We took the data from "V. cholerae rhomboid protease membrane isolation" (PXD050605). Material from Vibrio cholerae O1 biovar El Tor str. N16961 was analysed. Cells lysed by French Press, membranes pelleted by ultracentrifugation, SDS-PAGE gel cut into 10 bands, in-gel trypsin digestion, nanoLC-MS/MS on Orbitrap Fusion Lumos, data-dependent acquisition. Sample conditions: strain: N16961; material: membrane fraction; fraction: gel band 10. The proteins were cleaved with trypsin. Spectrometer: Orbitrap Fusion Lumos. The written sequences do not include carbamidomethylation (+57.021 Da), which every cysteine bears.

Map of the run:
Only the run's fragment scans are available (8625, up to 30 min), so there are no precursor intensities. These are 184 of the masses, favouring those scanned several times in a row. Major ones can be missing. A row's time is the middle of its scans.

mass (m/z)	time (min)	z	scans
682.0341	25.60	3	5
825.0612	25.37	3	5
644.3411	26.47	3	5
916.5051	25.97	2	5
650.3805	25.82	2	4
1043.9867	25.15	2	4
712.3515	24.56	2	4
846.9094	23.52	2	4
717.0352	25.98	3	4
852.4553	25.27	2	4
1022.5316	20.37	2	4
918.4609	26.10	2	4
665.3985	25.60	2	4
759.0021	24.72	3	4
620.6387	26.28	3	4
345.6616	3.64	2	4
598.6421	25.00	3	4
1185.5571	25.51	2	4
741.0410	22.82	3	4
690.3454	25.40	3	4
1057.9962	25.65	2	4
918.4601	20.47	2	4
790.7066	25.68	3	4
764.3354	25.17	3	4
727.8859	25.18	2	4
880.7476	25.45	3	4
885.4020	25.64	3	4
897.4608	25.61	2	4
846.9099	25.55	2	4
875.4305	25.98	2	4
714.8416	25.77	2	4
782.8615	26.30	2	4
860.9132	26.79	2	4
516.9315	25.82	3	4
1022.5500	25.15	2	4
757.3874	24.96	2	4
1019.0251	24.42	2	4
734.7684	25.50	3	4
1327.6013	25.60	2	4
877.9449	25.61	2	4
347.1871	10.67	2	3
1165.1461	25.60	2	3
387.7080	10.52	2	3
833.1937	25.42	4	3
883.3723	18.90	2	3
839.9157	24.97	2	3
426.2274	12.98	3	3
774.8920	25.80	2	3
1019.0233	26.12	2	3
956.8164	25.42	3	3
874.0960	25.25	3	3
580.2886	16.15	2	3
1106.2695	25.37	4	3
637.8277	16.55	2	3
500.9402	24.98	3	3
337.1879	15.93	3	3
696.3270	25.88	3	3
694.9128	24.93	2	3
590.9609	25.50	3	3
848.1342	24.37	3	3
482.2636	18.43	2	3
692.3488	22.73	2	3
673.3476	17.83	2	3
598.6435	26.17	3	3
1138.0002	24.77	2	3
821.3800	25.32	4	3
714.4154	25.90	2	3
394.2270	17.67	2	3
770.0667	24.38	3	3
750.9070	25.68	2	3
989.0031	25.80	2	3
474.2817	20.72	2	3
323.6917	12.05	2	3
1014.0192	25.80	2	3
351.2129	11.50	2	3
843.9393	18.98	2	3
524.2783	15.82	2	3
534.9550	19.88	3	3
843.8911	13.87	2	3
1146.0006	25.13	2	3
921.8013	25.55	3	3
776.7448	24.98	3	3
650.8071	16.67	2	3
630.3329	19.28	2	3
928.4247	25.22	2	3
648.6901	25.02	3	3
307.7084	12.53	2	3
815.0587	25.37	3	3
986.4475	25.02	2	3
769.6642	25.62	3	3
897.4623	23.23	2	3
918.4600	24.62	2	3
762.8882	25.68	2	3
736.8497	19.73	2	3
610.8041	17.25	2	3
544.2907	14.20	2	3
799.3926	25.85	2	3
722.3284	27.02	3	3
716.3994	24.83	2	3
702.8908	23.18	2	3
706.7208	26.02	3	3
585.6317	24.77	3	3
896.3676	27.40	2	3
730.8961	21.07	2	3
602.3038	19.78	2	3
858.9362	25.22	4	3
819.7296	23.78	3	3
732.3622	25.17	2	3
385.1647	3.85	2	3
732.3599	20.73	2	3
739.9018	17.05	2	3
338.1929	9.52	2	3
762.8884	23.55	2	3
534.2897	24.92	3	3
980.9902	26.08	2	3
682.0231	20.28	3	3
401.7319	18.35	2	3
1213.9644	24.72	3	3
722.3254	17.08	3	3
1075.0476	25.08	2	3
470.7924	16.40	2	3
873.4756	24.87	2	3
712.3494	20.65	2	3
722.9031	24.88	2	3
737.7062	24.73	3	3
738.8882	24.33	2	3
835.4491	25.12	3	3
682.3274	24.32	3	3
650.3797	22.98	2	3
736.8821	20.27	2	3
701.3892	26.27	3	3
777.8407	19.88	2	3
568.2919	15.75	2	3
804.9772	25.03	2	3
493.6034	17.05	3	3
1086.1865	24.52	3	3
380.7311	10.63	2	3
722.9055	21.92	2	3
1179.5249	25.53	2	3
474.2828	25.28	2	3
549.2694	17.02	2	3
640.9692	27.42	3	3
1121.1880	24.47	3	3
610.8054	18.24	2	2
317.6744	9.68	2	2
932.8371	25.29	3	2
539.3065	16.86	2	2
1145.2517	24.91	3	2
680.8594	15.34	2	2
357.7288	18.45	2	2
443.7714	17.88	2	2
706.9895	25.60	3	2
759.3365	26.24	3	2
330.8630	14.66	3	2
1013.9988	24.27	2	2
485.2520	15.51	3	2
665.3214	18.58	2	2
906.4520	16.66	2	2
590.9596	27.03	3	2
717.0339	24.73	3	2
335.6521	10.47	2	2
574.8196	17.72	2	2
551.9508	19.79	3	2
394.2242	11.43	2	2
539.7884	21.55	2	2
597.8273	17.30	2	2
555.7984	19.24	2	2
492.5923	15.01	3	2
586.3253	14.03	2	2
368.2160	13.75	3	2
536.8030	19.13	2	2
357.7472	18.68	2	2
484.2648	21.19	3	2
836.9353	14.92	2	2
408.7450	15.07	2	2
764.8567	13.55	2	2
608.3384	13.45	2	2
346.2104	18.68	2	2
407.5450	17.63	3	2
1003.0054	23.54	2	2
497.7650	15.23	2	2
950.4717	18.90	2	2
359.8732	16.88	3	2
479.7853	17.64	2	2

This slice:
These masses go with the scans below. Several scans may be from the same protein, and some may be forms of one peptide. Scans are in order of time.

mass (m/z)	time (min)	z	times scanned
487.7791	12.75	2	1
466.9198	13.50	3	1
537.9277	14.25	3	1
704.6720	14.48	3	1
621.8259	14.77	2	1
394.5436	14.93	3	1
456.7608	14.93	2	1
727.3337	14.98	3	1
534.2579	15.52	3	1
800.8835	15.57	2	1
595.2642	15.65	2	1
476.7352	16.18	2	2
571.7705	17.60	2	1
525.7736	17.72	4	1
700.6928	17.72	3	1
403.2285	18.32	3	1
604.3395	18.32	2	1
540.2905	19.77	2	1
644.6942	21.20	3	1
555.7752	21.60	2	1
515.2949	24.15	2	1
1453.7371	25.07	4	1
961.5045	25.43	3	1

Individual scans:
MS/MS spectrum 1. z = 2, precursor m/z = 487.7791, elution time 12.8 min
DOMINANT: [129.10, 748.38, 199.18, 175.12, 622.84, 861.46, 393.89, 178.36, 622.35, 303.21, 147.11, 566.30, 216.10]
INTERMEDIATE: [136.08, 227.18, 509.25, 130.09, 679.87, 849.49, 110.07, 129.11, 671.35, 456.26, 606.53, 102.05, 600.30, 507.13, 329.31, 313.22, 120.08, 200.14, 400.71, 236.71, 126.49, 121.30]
ID: no reliable match

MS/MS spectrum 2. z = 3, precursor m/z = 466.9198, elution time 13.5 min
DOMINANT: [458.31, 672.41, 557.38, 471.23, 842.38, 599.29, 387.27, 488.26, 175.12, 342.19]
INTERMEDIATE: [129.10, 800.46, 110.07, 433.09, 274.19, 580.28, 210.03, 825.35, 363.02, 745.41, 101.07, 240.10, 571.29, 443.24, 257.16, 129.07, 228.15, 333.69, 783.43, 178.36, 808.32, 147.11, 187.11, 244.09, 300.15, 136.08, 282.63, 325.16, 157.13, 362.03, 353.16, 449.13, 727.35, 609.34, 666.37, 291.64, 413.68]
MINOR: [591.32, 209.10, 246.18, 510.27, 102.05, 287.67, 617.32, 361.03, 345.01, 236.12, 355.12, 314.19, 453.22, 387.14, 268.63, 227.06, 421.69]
ID: RANEQQDVAIVR
Certainty: confident
Peak identities: 101.07 is imm(Q), 102.05 is imm(E), 175.12 is y1, 228.15 is b2, 236.12 is b4++, 244.09 is int. NE, 257.16 is y2-NH3, 274.19 is y2, 291.64 is b5-NH3++, 300.15 is b5++, 314.19 is a3, 325.16 is b3-NH3, 342.19 is b3, 387.27 is y3, 421.69 is b7++, 443.24 is a4, 453.22 is b4-H2O, 458.31 is y4, 471.23 is b4, 557.38 is y5, 599.29 is b5, 672.41 is y6, 727.35 is b6, 783.43 is y7-NH3, 800.46 is y7, 825.35 is b7-NH3, 842.38 is b7

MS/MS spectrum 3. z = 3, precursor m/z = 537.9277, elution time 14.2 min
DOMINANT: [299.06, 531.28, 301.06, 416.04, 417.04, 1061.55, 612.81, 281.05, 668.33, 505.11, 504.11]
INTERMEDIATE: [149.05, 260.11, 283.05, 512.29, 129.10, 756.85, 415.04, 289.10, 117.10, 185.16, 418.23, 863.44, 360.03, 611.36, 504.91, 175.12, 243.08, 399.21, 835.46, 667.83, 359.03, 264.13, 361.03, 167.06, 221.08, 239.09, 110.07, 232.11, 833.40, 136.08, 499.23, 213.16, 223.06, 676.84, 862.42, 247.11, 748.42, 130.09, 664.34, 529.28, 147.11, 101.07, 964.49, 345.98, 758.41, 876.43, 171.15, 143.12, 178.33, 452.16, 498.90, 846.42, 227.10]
ID: VCQYPESHVLHSR
Certainty: confident
Peak identities: 101.07 is imm(Q), 110.07 is imm(H), 136.08 is imm(Y), 175.12 is y1, 232.11 is a2, 260.11 is b2, 399.21 is y3, 418.23 is y7++, 452.16 is int. CQY, 504.91 is y12+++, 512.29 is y4, 531.28 is y9++, 611.36 is y5, 612.81 is y10++, 667.83 is y11-H2O++, 668.33 is y11-NH3++, 676.84 is y11++, 748.42 is y6, 756.85 is y12++, 835.46 is y7, 964.49 is y8, 1061.55 is y9

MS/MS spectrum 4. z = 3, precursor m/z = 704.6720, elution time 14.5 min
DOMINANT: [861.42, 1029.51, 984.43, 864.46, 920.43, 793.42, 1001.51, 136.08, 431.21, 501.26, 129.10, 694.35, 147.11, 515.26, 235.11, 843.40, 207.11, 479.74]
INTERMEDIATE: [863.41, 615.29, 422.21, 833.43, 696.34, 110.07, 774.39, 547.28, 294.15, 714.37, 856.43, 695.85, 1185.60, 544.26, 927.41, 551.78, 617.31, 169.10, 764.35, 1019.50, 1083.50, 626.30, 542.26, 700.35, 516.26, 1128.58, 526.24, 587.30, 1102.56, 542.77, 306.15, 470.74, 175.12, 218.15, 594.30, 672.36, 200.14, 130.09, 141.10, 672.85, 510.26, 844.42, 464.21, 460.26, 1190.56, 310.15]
ID: YAGRPASASPAVGYM[+15.9949]SVHM[+15.9949]K
Certainty: confident
Peak identities: 110.07 is imm(H), 129.10 is y1-H2O, 130.09 is y1-NH3, 136.08 is imm(Y), 141.10 is int. PA-CO, 147.11 is y1, 169.10 is int. PA, 207.11 is a2, 235.11 is b2, 294.15 is y2, 422.21 is b9-H2O++, 431.21 is y3, 464.21 is y7++, 470.74 is b10-H2O++, 479.74 is b10++, 510.26 is y9-CH4SO++, 515.26 is b11++, 542.26 is y9++, 594.30 is y11-CH4SO++, 617.31 is y5, 626.30 is y11++, 700.35 is y6-CH4SO, 764.35 is y6, 774.39 is b8, 833.43 is a9, 843.40 is b9-H2O, 861.42 is b9, 863.41 is y7-CH4SO, 920.43 is y8-CH4SO, 927.41 is y7, 984.43 is y8, 1001.51 is a11, 1019.50 is y9-CH4SO, 1029.51 is b11, 1083.50 is y9, 1128.58 is b12, 1185.60 is b13

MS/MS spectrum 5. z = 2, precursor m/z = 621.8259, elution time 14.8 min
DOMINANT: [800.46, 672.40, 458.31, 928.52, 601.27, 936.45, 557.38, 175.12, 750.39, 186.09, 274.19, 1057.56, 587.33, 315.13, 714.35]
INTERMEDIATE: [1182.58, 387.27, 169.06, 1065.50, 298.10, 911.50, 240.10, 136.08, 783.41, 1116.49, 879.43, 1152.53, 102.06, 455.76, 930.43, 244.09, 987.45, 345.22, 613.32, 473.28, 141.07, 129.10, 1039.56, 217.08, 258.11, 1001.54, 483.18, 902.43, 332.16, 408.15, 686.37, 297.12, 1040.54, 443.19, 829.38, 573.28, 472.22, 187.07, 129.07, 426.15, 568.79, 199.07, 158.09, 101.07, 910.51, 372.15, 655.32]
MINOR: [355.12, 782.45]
Relative to scan 2, the neutral mass is about 156.10 Da lighter. Shared peaks include that scan's y1, y2, y3, y4, y5, y6 and y7. Shifted by that mass: scan 2's b3 to 186.09 (b2 here), b4 to 315.13 (b3 here), b5 to 443.19 (b4 here).
ID: ANEQQDVAIVR
Certainty: confident
Peak identities: 101.07 is imm(Q), 102.06 is imm(E), 158.09 is a2, 169.06 is b2-NH3, 175.12 is y1, 186.09 is b2, 240.10 is int. EQ-H2O, 244.09 is int. NE, 258.11 is int. EQ, 274.19 is y2, 297.12 is b3-H2O, 298.10 is b3-NH3, 315.13 is b3, 372.15 is int. NEQ, 387.27 is y3, 443.19 is b4, 455.76 is y8-H2O++, 458.31 is y4, 557.38 is y5, 672.40 is y6, 782.45 is y7-H2O, 800.46 is y7, 910.51 is y8-H2O, 911.50 is y8-NH3, 928.52 is y8, 1039.56 is y9-H2O, 1040.54 is y9-NH3, 1057.56 is y9
Likely also present: SRGNGELSEGEYNQAVR (3+, m/z 622.63): 345.22 is y3, 472.22 is b5, 473.28 is y4, 587.33 is y5, 601.27 is b6, 714.35 is b7, 750.39 is y6, 879.43 is y7, 930.43 is b9, 936.45 is y8, 987.45 is b10, 1065.50 is y9, 1116.49 is b11, 1152.53 is y10

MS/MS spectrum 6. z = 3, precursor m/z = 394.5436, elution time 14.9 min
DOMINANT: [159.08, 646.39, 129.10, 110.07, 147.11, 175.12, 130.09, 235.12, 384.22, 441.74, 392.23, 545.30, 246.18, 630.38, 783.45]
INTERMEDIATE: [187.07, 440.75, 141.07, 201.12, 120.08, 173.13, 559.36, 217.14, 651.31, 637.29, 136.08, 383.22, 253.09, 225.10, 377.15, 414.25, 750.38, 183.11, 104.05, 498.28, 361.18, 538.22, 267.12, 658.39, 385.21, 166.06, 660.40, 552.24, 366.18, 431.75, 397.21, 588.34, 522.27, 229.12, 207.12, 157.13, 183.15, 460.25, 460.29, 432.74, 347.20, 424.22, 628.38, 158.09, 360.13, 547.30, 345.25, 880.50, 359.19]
ID: DALDHGEVVVK
Certainty: confident
Peak identities: 110.07 is imm(H), 129.10 is y1-H2O, 130.09 is y1-NH3, 147.11 is y1, 159.08 is a2, 173.13 is y3++, 187.07 is b2, 246.18 is y2, 345.25 is y3, 366.18 is int. LDH, 384.22 is y7++, 385.21 is int. GEVV, 432.74 is y8-H2O++, 441.74 is y8++, 498.28 is y9++, 552.24 is b5, 630.38 is y6
Likely also present: LDAPHSVITAR (3+, m/z 393.89): 175.12 is y1, 347.20 is y3, 460.29 is y4, 559.36 is y5, 646.39 is y6, 783.45 is y7, 880.50 is y8

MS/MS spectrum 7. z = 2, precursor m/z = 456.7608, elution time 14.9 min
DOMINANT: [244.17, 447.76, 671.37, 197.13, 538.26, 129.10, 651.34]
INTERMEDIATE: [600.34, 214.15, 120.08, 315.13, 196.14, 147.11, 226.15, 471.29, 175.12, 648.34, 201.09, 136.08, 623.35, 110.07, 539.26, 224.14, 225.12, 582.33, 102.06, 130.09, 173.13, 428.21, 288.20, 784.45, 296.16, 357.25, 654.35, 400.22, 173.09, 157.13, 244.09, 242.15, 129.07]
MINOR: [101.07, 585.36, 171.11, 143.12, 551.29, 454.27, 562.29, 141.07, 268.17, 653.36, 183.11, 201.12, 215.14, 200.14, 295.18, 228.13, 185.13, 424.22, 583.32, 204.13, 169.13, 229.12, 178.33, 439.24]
ID: QLAENLPK
Certainty: confident
Peak identities: 101.07 is a1, 102.06 is imm(E), 129.10 is y1-H2O, 130.09 is y1-NH3, 147.11 is y1, 157.13 is int. LA-CO, 173.09 is int. AE-CO, 185.13 is int. LA, 200.14 is int. NL-CO, 201.09 is int. AE, 214.15 is a2, 224.14 is b2-H2O, 225.12 is b2-NH3, 226.15 is y2-H2O, 228.13 is int. NL, 242.15 is b2, 244.09 is int. EN, 244.17 is y2, 295.18 is b3-H2O, 296.16 is b3-NH3, 315.13 is int. AEN, 357.25 is y3, 424.22 is b4-H2O, 428.21 is int. LAEN, 447.76 is parent-H2O++, 454.27 is y4-NH3, 471.29 is y4, 538.26 is b5-H2O, 600.34 is y5, 651.34 is b6-H2O, 653.36 is y6-H2O, 671.37 is y6, 784.45 is y7

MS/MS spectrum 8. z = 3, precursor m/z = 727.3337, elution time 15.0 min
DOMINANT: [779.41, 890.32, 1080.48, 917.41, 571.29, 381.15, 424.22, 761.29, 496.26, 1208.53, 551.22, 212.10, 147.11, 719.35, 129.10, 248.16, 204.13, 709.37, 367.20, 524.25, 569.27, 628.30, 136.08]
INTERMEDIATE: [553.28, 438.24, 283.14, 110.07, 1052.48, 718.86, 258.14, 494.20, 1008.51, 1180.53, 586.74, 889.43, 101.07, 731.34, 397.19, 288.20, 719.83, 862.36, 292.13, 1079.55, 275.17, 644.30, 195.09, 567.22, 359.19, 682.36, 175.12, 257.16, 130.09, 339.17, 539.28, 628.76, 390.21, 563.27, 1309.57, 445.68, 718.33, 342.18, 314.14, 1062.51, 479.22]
ID: HGHNEADEPNATQPLMYQK
Certainty: confident
Peak identities: 101.07 is imm(Q), 110.07 is imm(H), 129.10 is y1-H2O, 130.09 is y1-NH3, 136.08 is imm(Y), 147.11 is y1, 195.09 is b2, 257.16 is y2-H2O, 258.14 is y2-NH3, 275.17 is y2, 283.14 is int. PNA, 314.14 is b3-H2O, 342.18 is int. PLM, 381.15 is b7++, 390.21 is y6++, 438.24 is y3, 445.68 is b8++, 494.20 is b9++, 496.26 is y8-NH3++, 551.22 is b10++, 569.27 is y4, 586.74 is b11++, 628.76 is b12-NH3++, 682.36 is y5, 761.29 is b7, 779.41 is y6, 1008.51 is y8, 1062.51 is y9-NH3, 1079.55 is y9

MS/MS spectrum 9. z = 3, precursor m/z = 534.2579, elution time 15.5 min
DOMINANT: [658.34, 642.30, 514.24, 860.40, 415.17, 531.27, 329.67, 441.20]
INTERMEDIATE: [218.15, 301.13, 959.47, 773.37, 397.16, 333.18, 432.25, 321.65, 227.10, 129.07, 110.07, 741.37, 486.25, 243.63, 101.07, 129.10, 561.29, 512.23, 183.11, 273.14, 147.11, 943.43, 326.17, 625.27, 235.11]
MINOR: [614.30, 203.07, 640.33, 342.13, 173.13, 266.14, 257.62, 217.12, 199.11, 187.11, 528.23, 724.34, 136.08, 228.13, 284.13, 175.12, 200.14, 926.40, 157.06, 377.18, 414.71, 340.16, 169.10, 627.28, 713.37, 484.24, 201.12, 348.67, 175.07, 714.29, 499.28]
ID: HYNVQVSDPEVDAK
Certainty: confident
Peak identities: 101.07 is imm(Q), 110.07 is imm(H), 129.10 is y1-H2O, 136.08 is imm(Y), 147.11 is y1, 169.10 is int. VS-H2O, 175.07 is int. SD-CO, 187.11 is int. VS, 199.11 is int. PE-CO, 200.14 is y2-H2O, 201.12 is y2-NH3, 203.07 is int. SD, 218.15 is y2, 227.10 is int. PE, 228.13 is int. VQ, 257.62 is b4++, 273.14 is a2, 301.13 is b2, 321.65 is b5++, 326.17 is int. PEV, 329.67 is y6++, 333.18 is y3, 342.13 is int. DPE, 377.18 is int. YNV, 397.16 is b3-H2O, 414.71 is b7++, 415.17 is b3, 432.25 is y4, 441.20 is int. DPEV, 486.25 is a4, 512.23 is b9-NH3++, 514.24 is b4, 561.29 is y5, 614.30 is a5, 625.27 is b5-NH3, 640.33 is y6-H2O, 642.30 is b5, 658.34 is y6, 713.37 is a6, 724.34 is b6-NH3, 741.37 is b6, 773.37 is y7, 860.40 is y8, 926.40 is b8-NH3, 943.43 is b8, 959.47 is y9

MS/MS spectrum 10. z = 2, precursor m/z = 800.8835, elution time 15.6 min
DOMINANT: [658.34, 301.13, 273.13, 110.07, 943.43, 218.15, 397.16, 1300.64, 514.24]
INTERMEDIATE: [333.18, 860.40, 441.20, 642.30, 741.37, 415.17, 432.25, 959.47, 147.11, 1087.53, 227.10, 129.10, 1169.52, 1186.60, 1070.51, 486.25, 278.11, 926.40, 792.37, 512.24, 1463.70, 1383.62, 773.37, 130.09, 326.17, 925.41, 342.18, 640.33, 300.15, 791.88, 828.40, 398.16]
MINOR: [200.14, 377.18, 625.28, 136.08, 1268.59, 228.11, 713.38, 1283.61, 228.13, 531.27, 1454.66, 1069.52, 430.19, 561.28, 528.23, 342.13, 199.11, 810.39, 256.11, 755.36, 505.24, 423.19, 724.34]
The same neutral mass as scan 9, at another charge and at about the same time. Shared peaks include that scan's y2, y3, y4, y5, y6, y7, y8 and y9.
ID: HYNVQVSDPEVDAK
Certainty: confident
Peak identities: 110.07 is imm(H), 129.10 is y1-H2O, 130.09 is y1-NH3, 136.08 is imm(Y), 147.11 is y1, 199.11 is int. PE-CO, 200.14 is y2-H2O, 218.15 is y2, 227.10 is int. PE, 228.13 is int. VQ, 273.13 is a2, 278.11 is int. YN, 301.13 is b2, 326.17 is int. PEV, 333.18 is y3, 342.13 is int. DPE, 342.18 is int. NVQ, 377.18 is int. YNV, 397.16 is b3-H2O, 415.17 is b3, 430.19 is int. QVSD, 432.25 is y4, 441.20 is int. DPEV, 486.25 is a4, 505.24 is int. YNVQ, 512.24 is b9-NH3++, 514.24 is b4, 561.28 is y5, 640.33 is y6-H2O, 642.30 is b5, 658.34 is y6, 713.38 is a6, 724.34 is b6-NH3, 741.37 is b6, 755.36 is y7-H2O, 773.37 is y7, 791.88 is parent-H2O++, 792.37 is parent-NH3++, 810.39 is b7-H2O, 828.40 is b7, 860.40 is y8, 925.41 is b8-H2O, 926.40 is b8-NH3, 943.43 is b8, 959.47 is y9, 1069.52 is y10-H2O, 1070.51 is y10-NH3, 1087.53 is y10, 1169.52 is b10, 1186.60 is y11, 1268.59 is b11, 1283.61 is y12-NH3, 1300.64 is y12, 1383.62 is b12, 1454.66 is b13, 1463.70 is y13

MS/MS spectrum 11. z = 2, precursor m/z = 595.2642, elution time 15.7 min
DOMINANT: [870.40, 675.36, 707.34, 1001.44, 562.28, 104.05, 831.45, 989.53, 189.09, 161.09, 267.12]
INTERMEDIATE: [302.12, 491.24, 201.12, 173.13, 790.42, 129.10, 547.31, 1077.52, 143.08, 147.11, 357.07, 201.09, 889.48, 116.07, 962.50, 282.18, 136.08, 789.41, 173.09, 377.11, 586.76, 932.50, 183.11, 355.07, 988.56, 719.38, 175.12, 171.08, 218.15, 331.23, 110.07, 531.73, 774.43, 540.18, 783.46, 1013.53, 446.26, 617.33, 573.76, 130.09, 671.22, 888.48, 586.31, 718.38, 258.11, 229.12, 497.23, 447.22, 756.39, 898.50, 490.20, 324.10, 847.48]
ID: STMYCTDIAK
Certainty: confident
Peak identities: 104.05 is imm(M), 129.10 is y1-H2O, 130.09 is y1-NH3, 136.08 is imm(Y), 147.11 is y1, 161.09 is a2, 171.08 is b2-H2O, 189.09 is b2, 201.12 is y2-NH3, 218.15 is y2, 229.12 is int. DI, 302.12 is b3-H2O, 324.10 is int. YC, 331.23 is y3, 377.11 is int. CTD, 446.26 is y4, 490.20 is int. CTDI, 540.18 is int. YCTD, 547.31 is y5, 586.76 is parent-NH3++, 707.34 is y6, 870.40 is y7, 1001.44 is y8
Likely also present: VTVVATGIGNEK (2+, m/z 594.33): 447.22 is y4, 617.33 is y6, 718.38 is y7, 789.41 is y8, 888.48 is y9

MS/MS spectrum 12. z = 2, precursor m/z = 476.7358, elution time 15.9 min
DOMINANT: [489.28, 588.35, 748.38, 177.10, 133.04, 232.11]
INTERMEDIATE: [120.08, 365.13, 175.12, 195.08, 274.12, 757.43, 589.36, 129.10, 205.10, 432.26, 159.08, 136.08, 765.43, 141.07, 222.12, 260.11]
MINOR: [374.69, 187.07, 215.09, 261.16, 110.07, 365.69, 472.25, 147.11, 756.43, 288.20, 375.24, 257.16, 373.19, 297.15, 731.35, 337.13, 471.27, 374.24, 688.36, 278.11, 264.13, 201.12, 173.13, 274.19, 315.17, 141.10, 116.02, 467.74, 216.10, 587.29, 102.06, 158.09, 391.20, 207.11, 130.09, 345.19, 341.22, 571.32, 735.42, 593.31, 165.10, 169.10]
ID: GFCVGGTVR
Certainty: confident
Peak identities: 120.08 is imm(F), 133.04 is imm(C(cam)), 141.07 is int. GT-H2O, 158.09 is y1-NH3, 159.08 is int. GT, 173.13 is int. TV-CO, 175.12 is y1, 177.10 is a2, 201.12 is int. TV, 205.10 is b2, 216.10 is int. GGT, 232.11 is int. CV-CO, 257.16 is y2-NH3, 260.11 is int. CV, 274.19 is y2, 315.17 is int. VGGT, 337.13 is a3, 365.13 is b3, 365.69 is y7-H2O++, 374.69 is y7++, 375.24 is y3, 432.26 is y4, 467.74 is parent-H2O++, 471.27 is y5-H2O, 472.25 is y5-NH3, 489.28 is y5, 571.32 is y6-NH3, 588.35 is y6, 731.35 is y7-NH3, 748.38 is y7

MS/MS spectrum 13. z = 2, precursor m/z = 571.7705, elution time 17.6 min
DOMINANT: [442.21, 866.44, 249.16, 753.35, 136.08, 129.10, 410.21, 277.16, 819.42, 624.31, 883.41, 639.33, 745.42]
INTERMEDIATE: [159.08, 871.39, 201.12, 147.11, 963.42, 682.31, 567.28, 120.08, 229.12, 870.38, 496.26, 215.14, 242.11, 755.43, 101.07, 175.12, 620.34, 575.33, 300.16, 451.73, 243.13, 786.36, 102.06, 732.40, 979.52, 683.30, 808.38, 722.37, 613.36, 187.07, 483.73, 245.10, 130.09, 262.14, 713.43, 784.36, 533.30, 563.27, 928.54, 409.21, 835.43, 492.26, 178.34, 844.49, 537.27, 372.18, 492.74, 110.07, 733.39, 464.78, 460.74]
ID: ASTPM[+15.9949]FLM[+15.9949]GR
Certainty: confident
Peak identities: 120.08 is imm(F), 159.08 is b2, 175.12 is y1, 242.11 is b3-H2O, 410.21 is y7-CH4SO++, 442.21 is y7++, 460.74 is y8-CH4SO++, 483.73 is y8-H2O++, 492.26 is y4, 492.74 is y8++, 575.33 is y5-CH4SO, 639.33 is y5, 722.37 is y6-CH4SO, 786.36 is y6, 819.42 is y7-CH4SO, 883.41 is y7
Likely also present: LKELEVQSTDGTFDK (3+, m/z 570.62): 147.11 is y1, 262.14 is y2, 409.21 is y3, 567.28 is y5, 682.31 is y6, 870.38 is y8

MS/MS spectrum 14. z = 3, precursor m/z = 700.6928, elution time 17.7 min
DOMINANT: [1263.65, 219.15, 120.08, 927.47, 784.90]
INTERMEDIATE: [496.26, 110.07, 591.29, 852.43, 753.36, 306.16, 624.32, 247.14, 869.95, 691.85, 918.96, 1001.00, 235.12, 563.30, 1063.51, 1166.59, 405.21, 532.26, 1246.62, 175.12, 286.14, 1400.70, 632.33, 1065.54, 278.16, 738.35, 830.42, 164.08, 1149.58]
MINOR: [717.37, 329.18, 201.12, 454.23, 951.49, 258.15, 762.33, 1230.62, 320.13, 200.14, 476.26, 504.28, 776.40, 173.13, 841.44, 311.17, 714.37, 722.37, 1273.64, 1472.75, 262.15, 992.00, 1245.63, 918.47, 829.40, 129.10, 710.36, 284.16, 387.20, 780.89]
ID: VFDGLPAHPTNVVEQPHSR
Certainty: confident
Peak identities: 110.07 is imm(H), 120.08 is imm(F), 175.12 is y1, 219.15 is a2, 235.12 is int. HP, 247.14 is b2, 262.15 is y2, 286.14 is int. DGL, 306.16 is int. PAH, 320.13 is int. FDG, 454.23 is int. VEQP, 496.26 is y4, 624.32 is y5, 632.33 is y11++, 691.85 is y12-H2O++, 753.36 is y6, 784.90 is y14++, 841.44 is y15++, 852.43 is y7, 869.95 is y16++, 918.47 is y17-H2O++, 918.96 is y17-NH3++, 927.47 is y17++, 951.49 is y8, 992.00 is y18-H2O++, 1001.00 is y18++, 1065.54 is y9, 1149.58 is b11, 1166.59 is y10, 1230.62 is b12-H2O, 1245.63 is y11-H2O, 1246.62 is y11-NH3, 1263.65 is y11, 1400.70 is y12

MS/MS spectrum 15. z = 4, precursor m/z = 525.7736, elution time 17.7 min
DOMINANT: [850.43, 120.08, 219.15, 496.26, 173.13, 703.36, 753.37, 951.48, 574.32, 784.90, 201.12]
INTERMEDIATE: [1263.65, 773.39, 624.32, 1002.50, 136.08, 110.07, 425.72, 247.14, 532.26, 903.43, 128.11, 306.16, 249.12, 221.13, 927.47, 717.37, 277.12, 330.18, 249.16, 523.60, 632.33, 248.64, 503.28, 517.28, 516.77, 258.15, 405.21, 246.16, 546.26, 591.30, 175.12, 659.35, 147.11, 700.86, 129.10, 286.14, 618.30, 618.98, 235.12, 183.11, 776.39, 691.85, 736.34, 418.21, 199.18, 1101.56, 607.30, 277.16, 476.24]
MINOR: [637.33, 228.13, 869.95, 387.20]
Same neutral mass as scan 14, in a different charge state and at about the same time. Shared peaks include that scan's y4, y5, y6, y11, y11++, y14++, y16++ and y17++.
ID: VFDGLPAHPTNVVEQPHSR
Certainty: confident
Peak identities: 110.07 is imm(H), 120.08 is imm(F), 175.12 is y1, 219.15 is a2, 235.12 is int. HP, 247.14 is b2, 248.64 is y4++, 286.14 is int. DGL, 306.16 is int. PAH, 418.21 is y7-NH3++, 496.26 is y4, 523.60 is y14+++, 607.30 is y5-NH3, 618.30 is int. PAHPTN, 624.32 is y5, 632.33 is y11++, 691.85 is y12-H2O++, 700.86 is y12++, 736.34 is y6-NH3, 753.37 is y6, 776.39 is y14-NH3++, 784.90 is y14++, 869.95 is y16++, 927.47 is y17++, 1263.65 is y11

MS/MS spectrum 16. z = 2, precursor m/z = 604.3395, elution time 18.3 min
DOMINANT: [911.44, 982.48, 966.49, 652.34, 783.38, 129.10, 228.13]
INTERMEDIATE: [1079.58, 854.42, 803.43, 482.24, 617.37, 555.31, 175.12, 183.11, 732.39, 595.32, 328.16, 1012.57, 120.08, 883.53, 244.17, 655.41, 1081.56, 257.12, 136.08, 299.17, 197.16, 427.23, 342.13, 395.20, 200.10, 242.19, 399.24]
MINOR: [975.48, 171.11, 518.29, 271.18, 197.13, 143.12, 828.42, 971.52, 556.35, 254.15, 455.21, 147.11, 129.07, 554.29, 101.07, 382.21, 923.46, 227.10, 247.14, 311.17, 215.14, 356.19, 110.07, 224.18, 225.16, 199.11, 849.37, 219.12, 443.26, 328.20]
ID: KLYADVLTER
Certainty: confident
Peak identities: 136.08 is imm(Y), 175.12 is y1, 224.18 is b2-H2O, 225.16 is b2-NH3, 242.19 is b2, 518.29 is y4, 617.37 is y5, 732.39 is y6, 803.43 is y7, 966.49 is y8, 1079.58 is y9
Likely also present: GAVAGAMGISYGR (2+, m/z 605.31): 129.07 is b2, 228.13 is b3, 299.17 is b4, 356.19 is b5, 395.20 is y3, 427.23 is b6, 482.24 is y4, 595.32 is y5, 652.34 is y6, 783.38 is y7, 854.42 is y8, 911.44 is y9, 982.48 is y10

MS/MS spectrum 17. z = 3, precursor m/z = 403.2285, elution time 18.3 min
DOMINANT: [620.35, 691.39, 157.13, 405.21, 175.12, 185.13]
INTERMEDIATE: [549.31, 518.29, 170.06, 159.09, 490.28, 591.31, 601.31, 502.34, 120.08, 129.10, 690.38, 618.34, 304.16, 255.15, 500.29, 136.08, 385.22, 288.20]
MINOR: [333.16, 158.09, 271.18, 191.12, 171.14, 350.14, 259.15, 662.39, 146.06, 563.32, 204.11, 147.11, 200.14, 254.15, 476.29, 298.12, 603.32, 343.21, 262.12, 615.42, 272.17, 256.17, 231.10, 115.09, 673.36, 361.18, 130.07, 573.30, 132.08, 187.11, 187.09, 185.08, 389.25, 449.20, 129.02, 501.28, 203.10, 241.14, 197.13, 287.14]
ID: KLYADVLTER
Certainty: confident
Peak identities: 136.08 is imm(Y), 158.09 is y1-NH3, 175.12 is y1, 287.14 is y2-NH3, 304.16 is y2, 350.14 is int. YAD, 405.21 is y3, 449.20 is int. YADV, 476.29 is b4, 500.29 is y4-H2O, 518.29 is y4, 563.32 is a5, 573.30 is b5-H2O, 591.31 is b5, 662.39 is a6, 673.36 is b6-NH3, 690.38 is b6

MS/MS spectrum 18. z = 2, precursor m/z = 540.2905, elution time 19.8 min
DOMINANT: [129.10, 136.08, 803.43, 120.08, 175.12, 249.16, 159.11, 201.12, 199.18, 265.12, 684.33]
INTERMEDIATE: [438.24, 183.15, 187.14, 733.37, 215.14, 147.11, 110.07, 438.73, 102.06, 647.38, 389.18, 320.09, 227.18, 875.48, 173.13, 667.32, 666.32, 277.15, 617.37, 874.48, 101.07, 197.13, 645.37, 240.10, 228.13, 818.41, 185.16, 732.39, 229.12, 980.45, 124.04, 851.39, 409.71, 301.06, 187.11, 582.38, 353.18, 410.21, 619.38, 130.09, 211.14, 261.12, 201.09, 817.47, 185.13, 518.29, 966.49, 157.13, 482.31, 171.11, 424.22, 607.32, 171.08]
Compared with scan 16, this peptide measures about 128.10 Da lighter. Shared peaks include scan 16's y1, y4, y5, y6, y7 and y8.
ID: LYADVLTER
Certainty: confident
Peak identities: 102.06 is imm(E), 136.08 is imm(Y), 175.12 is y1, 249.16 is a2, 277.15 is b2, 518.29 is y4, 617.37 is y5, 732.39 is y6, 803.43 is y7, 966.49 is y8

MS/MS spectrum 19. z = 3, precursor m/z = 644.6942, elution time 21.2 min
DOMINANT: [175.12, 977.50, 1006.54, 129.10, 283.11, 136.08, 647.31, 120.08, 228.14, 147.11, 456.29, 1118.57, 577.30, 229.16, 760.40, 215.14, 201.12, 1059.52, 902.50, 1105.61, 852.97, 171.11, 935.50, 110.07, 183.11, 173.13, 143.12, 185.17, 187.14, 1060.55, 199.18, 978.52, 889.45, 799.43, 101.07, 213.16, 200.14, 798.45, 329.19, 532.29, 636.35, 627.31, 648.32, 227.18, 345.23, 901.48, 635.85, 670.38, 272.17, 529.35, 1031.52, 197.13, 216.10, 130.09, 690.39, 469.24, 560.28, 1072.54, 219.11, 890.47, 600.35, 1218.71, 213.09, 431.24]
ID: LNSGQTLLVAHNIDLAPR
Certainty: confident
Peak identities: 101.07 is imm(Q), 110.07 is imm(H), 175.12 is y1, 200.14 is a2, 228.14 is b2, 272.17 is y2, 456.29 is y4, 798.45 is y7, 852.97 is y16++, 901.48 is y17-NH3++, 935.50 is y8, 1006.54 is y9, 1105.61 is y10, 1218.71 is y11

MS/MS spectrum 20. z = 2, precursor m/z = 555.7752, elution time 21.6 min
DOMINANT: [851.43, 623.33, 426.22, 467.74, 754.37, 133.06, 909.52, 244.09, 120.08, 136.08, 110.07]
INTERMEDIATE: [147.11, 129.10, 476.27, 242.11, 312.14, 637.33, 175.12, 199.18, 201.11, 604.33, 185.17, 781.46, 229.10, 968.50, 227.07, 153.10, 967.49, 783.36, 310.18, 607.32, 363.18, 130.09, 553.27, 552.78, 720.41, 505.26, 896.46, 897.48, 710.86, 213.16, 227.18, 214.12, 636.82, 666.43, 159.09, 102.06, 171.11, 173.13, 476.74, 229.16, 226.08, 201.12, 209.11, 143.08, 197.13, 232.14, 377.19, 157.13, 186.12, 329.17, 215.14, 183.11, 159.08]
Against scan 13, this peptide measures about 31.99 Da lighter. Recurring here: scan 13's b2 and y1. Moved by the same mass, divided by the ion's charge: that scan's y6 to 754.37, y7 to 851.43, y7++ to 426.22, y8++ to 476.74.
ID: ASTPMFLMGR
Certainty: confident
Peak identities: 120.08 is imm(F), 159.08 is b2, 175.12 is y1, 232.14 is y2, 242.11 is b3-H2O, 363.18 is y3, 426.22 is y7++, 467.74 is y8-H2O++, 476.27 is y4, 476.74 is y8++, 623.33 is y5, 754.37 is y6, 851.43 is y7

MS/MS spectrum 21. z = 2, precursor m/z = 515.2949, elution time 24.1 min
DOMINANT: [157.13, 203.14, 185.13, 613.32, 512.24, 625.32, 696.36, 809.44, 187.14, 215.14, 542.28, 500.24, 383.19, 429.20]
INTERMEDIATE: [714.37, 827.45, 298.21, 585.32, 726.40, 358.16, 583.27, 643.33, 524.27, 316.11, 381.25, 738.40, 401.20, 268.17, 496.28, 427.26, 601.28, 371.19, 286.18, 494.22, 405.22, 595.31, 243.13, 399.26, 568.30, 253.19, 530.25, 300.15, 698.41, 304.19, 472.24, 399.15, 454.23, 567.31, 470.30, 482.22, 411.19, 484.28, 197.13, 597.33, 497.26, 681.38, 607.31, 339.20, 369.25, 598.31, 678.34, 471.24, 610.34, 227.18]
ID: ALIEDALTLA
Certainty: confident
Peak identities: 157.13 is a2, 185.13 is b2, 187.14 is int. LT-CO, 197.13 is int. LT-H2O, 203.14 is y2, 215.14 is int. LT, 227.18 is int. LI, 243.13 is int. IE, 286.18 is y3-H2O, 298.21 is b3, 300.15 is int. DAL, 304.19 is y3, 316.11 is int. EDA, 358.16 is int. IED, 399.26 is y4-H2O, 401.20 is int. DALT, 427.26 is b4, 429.20 is int. IEDA, 470.30 is y5-H2O, 471.24 is int. LIED, 524.27 is b5-H2O, 542.28 is b5, 585.32 is y6-H2O, 595.31 is b6-H2O, 613.32 is b6, 698.41 is a7, 714.37 is y7-H2O, 726.40 is b7, 809.44 is b8-H2O, 827.45 is b8

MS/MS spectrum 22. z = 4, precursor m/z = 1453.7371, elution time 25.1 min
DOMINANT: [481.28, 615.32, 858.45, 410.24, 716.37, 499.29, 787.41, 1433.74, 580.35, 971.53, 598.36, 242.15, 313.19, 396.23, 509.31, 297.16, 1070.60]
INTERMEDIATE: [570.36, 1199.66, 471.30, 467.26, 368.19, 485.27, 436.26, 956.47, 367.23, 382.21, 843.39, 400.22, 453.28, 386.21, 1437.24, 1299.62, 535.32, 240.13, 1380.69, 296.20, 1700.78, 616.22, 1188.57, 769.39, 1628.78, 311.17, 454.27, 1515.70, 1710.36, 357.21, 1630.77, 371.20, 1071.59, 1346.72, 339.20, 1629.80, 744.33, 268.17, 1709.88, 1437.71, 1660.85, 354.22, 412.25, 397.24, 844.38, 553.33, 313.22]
ID: unassigned

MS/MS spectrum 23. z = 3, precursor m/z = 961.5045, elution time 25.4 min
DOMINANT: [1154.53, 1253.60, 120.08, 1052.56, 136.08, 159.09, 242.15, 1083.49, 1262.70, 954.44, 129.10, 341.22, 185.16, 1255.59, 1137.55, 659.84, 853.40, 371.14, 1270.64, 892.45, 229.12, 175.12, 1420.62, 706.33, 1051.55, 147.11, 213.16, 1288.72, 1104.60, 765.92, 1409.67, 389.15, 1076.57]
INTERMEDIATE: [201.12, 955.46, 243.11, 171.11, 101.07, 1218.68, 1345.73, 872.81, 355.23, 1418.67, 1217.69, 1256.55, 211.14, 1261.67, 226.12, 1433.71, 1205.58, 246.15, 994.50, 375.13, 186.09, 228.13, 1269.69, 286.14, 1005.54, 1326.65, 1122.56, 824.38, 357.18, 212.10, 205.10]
ID: VLPITIHGDSAIAGQGVVAETFNMSQAR
Certainty: fairly confident
Peak identities: 101.07 is imm(Q), 120.08 is imm(F), 175.12 is y1, 185.16 is a2, 213.16 is b2, 242.15 is int. IAG, 243.11 is int. GQG, 246.15 is y2, 706.33 is y6, 765.92 is b16++, 853.40 is y7, 954.44 is y8, 1083.49 is y9, 1104.60 is b11, 1154.53 is y10, 1217.69 is b12, 1253.60 is y11, 1288.72 is b13, 1326.65 is y26-H2O++, 1345.73 is b14, 1409.67 is y13

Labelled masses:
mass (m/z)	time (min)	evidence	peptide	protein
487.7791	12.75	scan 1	no label	-
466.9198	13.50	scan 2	RANEQQDVAIVR	2-oxoglutarate dehydrogenase E1 component (Q9KQB3)
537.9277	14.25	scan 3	VCQYPESHVLHSR	2-oxoglutarate dehydrogenase E1 component (Q9KQB3)
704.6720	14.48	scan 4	YAGRPASASPAVGYM[+15.9949]SVHM[+15.9949]K	2-oxoglutarate dehydrogenase E1 component (Q9KQB3)
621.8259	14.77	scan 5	ANEQQDVAIVR	2-oxoglutarate dehydrogenase E1 component (Q9KQB3)
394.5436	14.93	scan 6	DALDHGEVVVK	2-oxoglutarate dehydrogenase E1 component (Q9KQB3)
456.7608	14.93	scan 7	QLAENLPK	histidine kinase (Q9KLM4)
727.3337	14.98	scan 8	HGHNEADEPNATQPLMYQK	2-oxoglutarate dehydrogenase E1 component (Q9KQB3)
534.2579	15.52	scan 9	HYNVQVSDPEVDAK	2-oxoglutarate dehydrogenase E1 component (Q9KQB3)
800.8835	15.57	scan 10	HYNVQVSDPEVDAK	2-oxoglutarate dehydrogenase E1 component (Q9KQB3)
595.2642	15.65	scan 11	STMYCTDIAK	2-oxoglutarate dehydrogenase E1 component (Q9KQB3)
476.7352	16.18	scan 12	GFCVGGTVR	2-oxoglutarate dehydrogenase E1 component (Q9KQB3)
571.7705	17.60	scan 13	ASTPM[+15.9949]FLM[+15.9949]GR	asparagine synthase (glutamine-hydrolyzing) (Q9KTB2)
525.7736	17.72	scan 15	VFDGLPAHPTNVVEQPHSR	2-oxoglutarate dehydrogenase E1 component (Q9KQB3)
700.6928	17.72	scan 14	VFDGLPAHPTNVVEQPHSR	2-oxoglutarate dehydrogenase E1 component (Q9KQB3)
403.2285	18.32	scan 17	KLYADVLTER	2-oxoglutarate dehydrogenase E1 component (Q9KQB3)
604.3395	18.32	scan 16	KLYADVLTER	2-oxoglutarate dehydrogenase E1 component (Q9KQB3)
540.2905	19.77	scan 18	LYADVLTER	2-oxoglutarate dehydrogenase E1 component (Q9KQB3)
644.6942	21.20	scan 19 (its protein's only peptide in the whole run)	LNSGQTLLVAHNIDLAPR	Lipoprotein (Q9KMD6) (rests on one peptide)
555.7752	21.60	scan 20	ASTPMFLMGR	asparagine synthase (glutamine-hydrolyzing) (Q9KTB2)
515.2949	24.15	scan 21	ALIEDALTLA	2-oxoglutarate dehydrogenase E1 component (Q9KQB3)
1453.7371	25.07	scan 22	no label	-
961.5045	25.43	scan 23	VLPITIHGDSAIAGQGVVAETFNMSQAR	2-oxoglutarate dehydrogenase E1 component (Q9KQB3)

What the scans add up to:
- Scans 2, 3, 4, 5, 6, 8, 9, 10, 11, 12, 14, 15, 16, 17, 18, 21 and 23: 14 peptides of 2-oxoglutarate dehydrogenase E1 component (VC_2087, Q9KQB3). These scans cover residues 44-62, 76-89, 352-388, 407-416, 461-479, 488-497, 514-524, 564-576, 836-847, 904-923 and 927-936 of its 936 residues.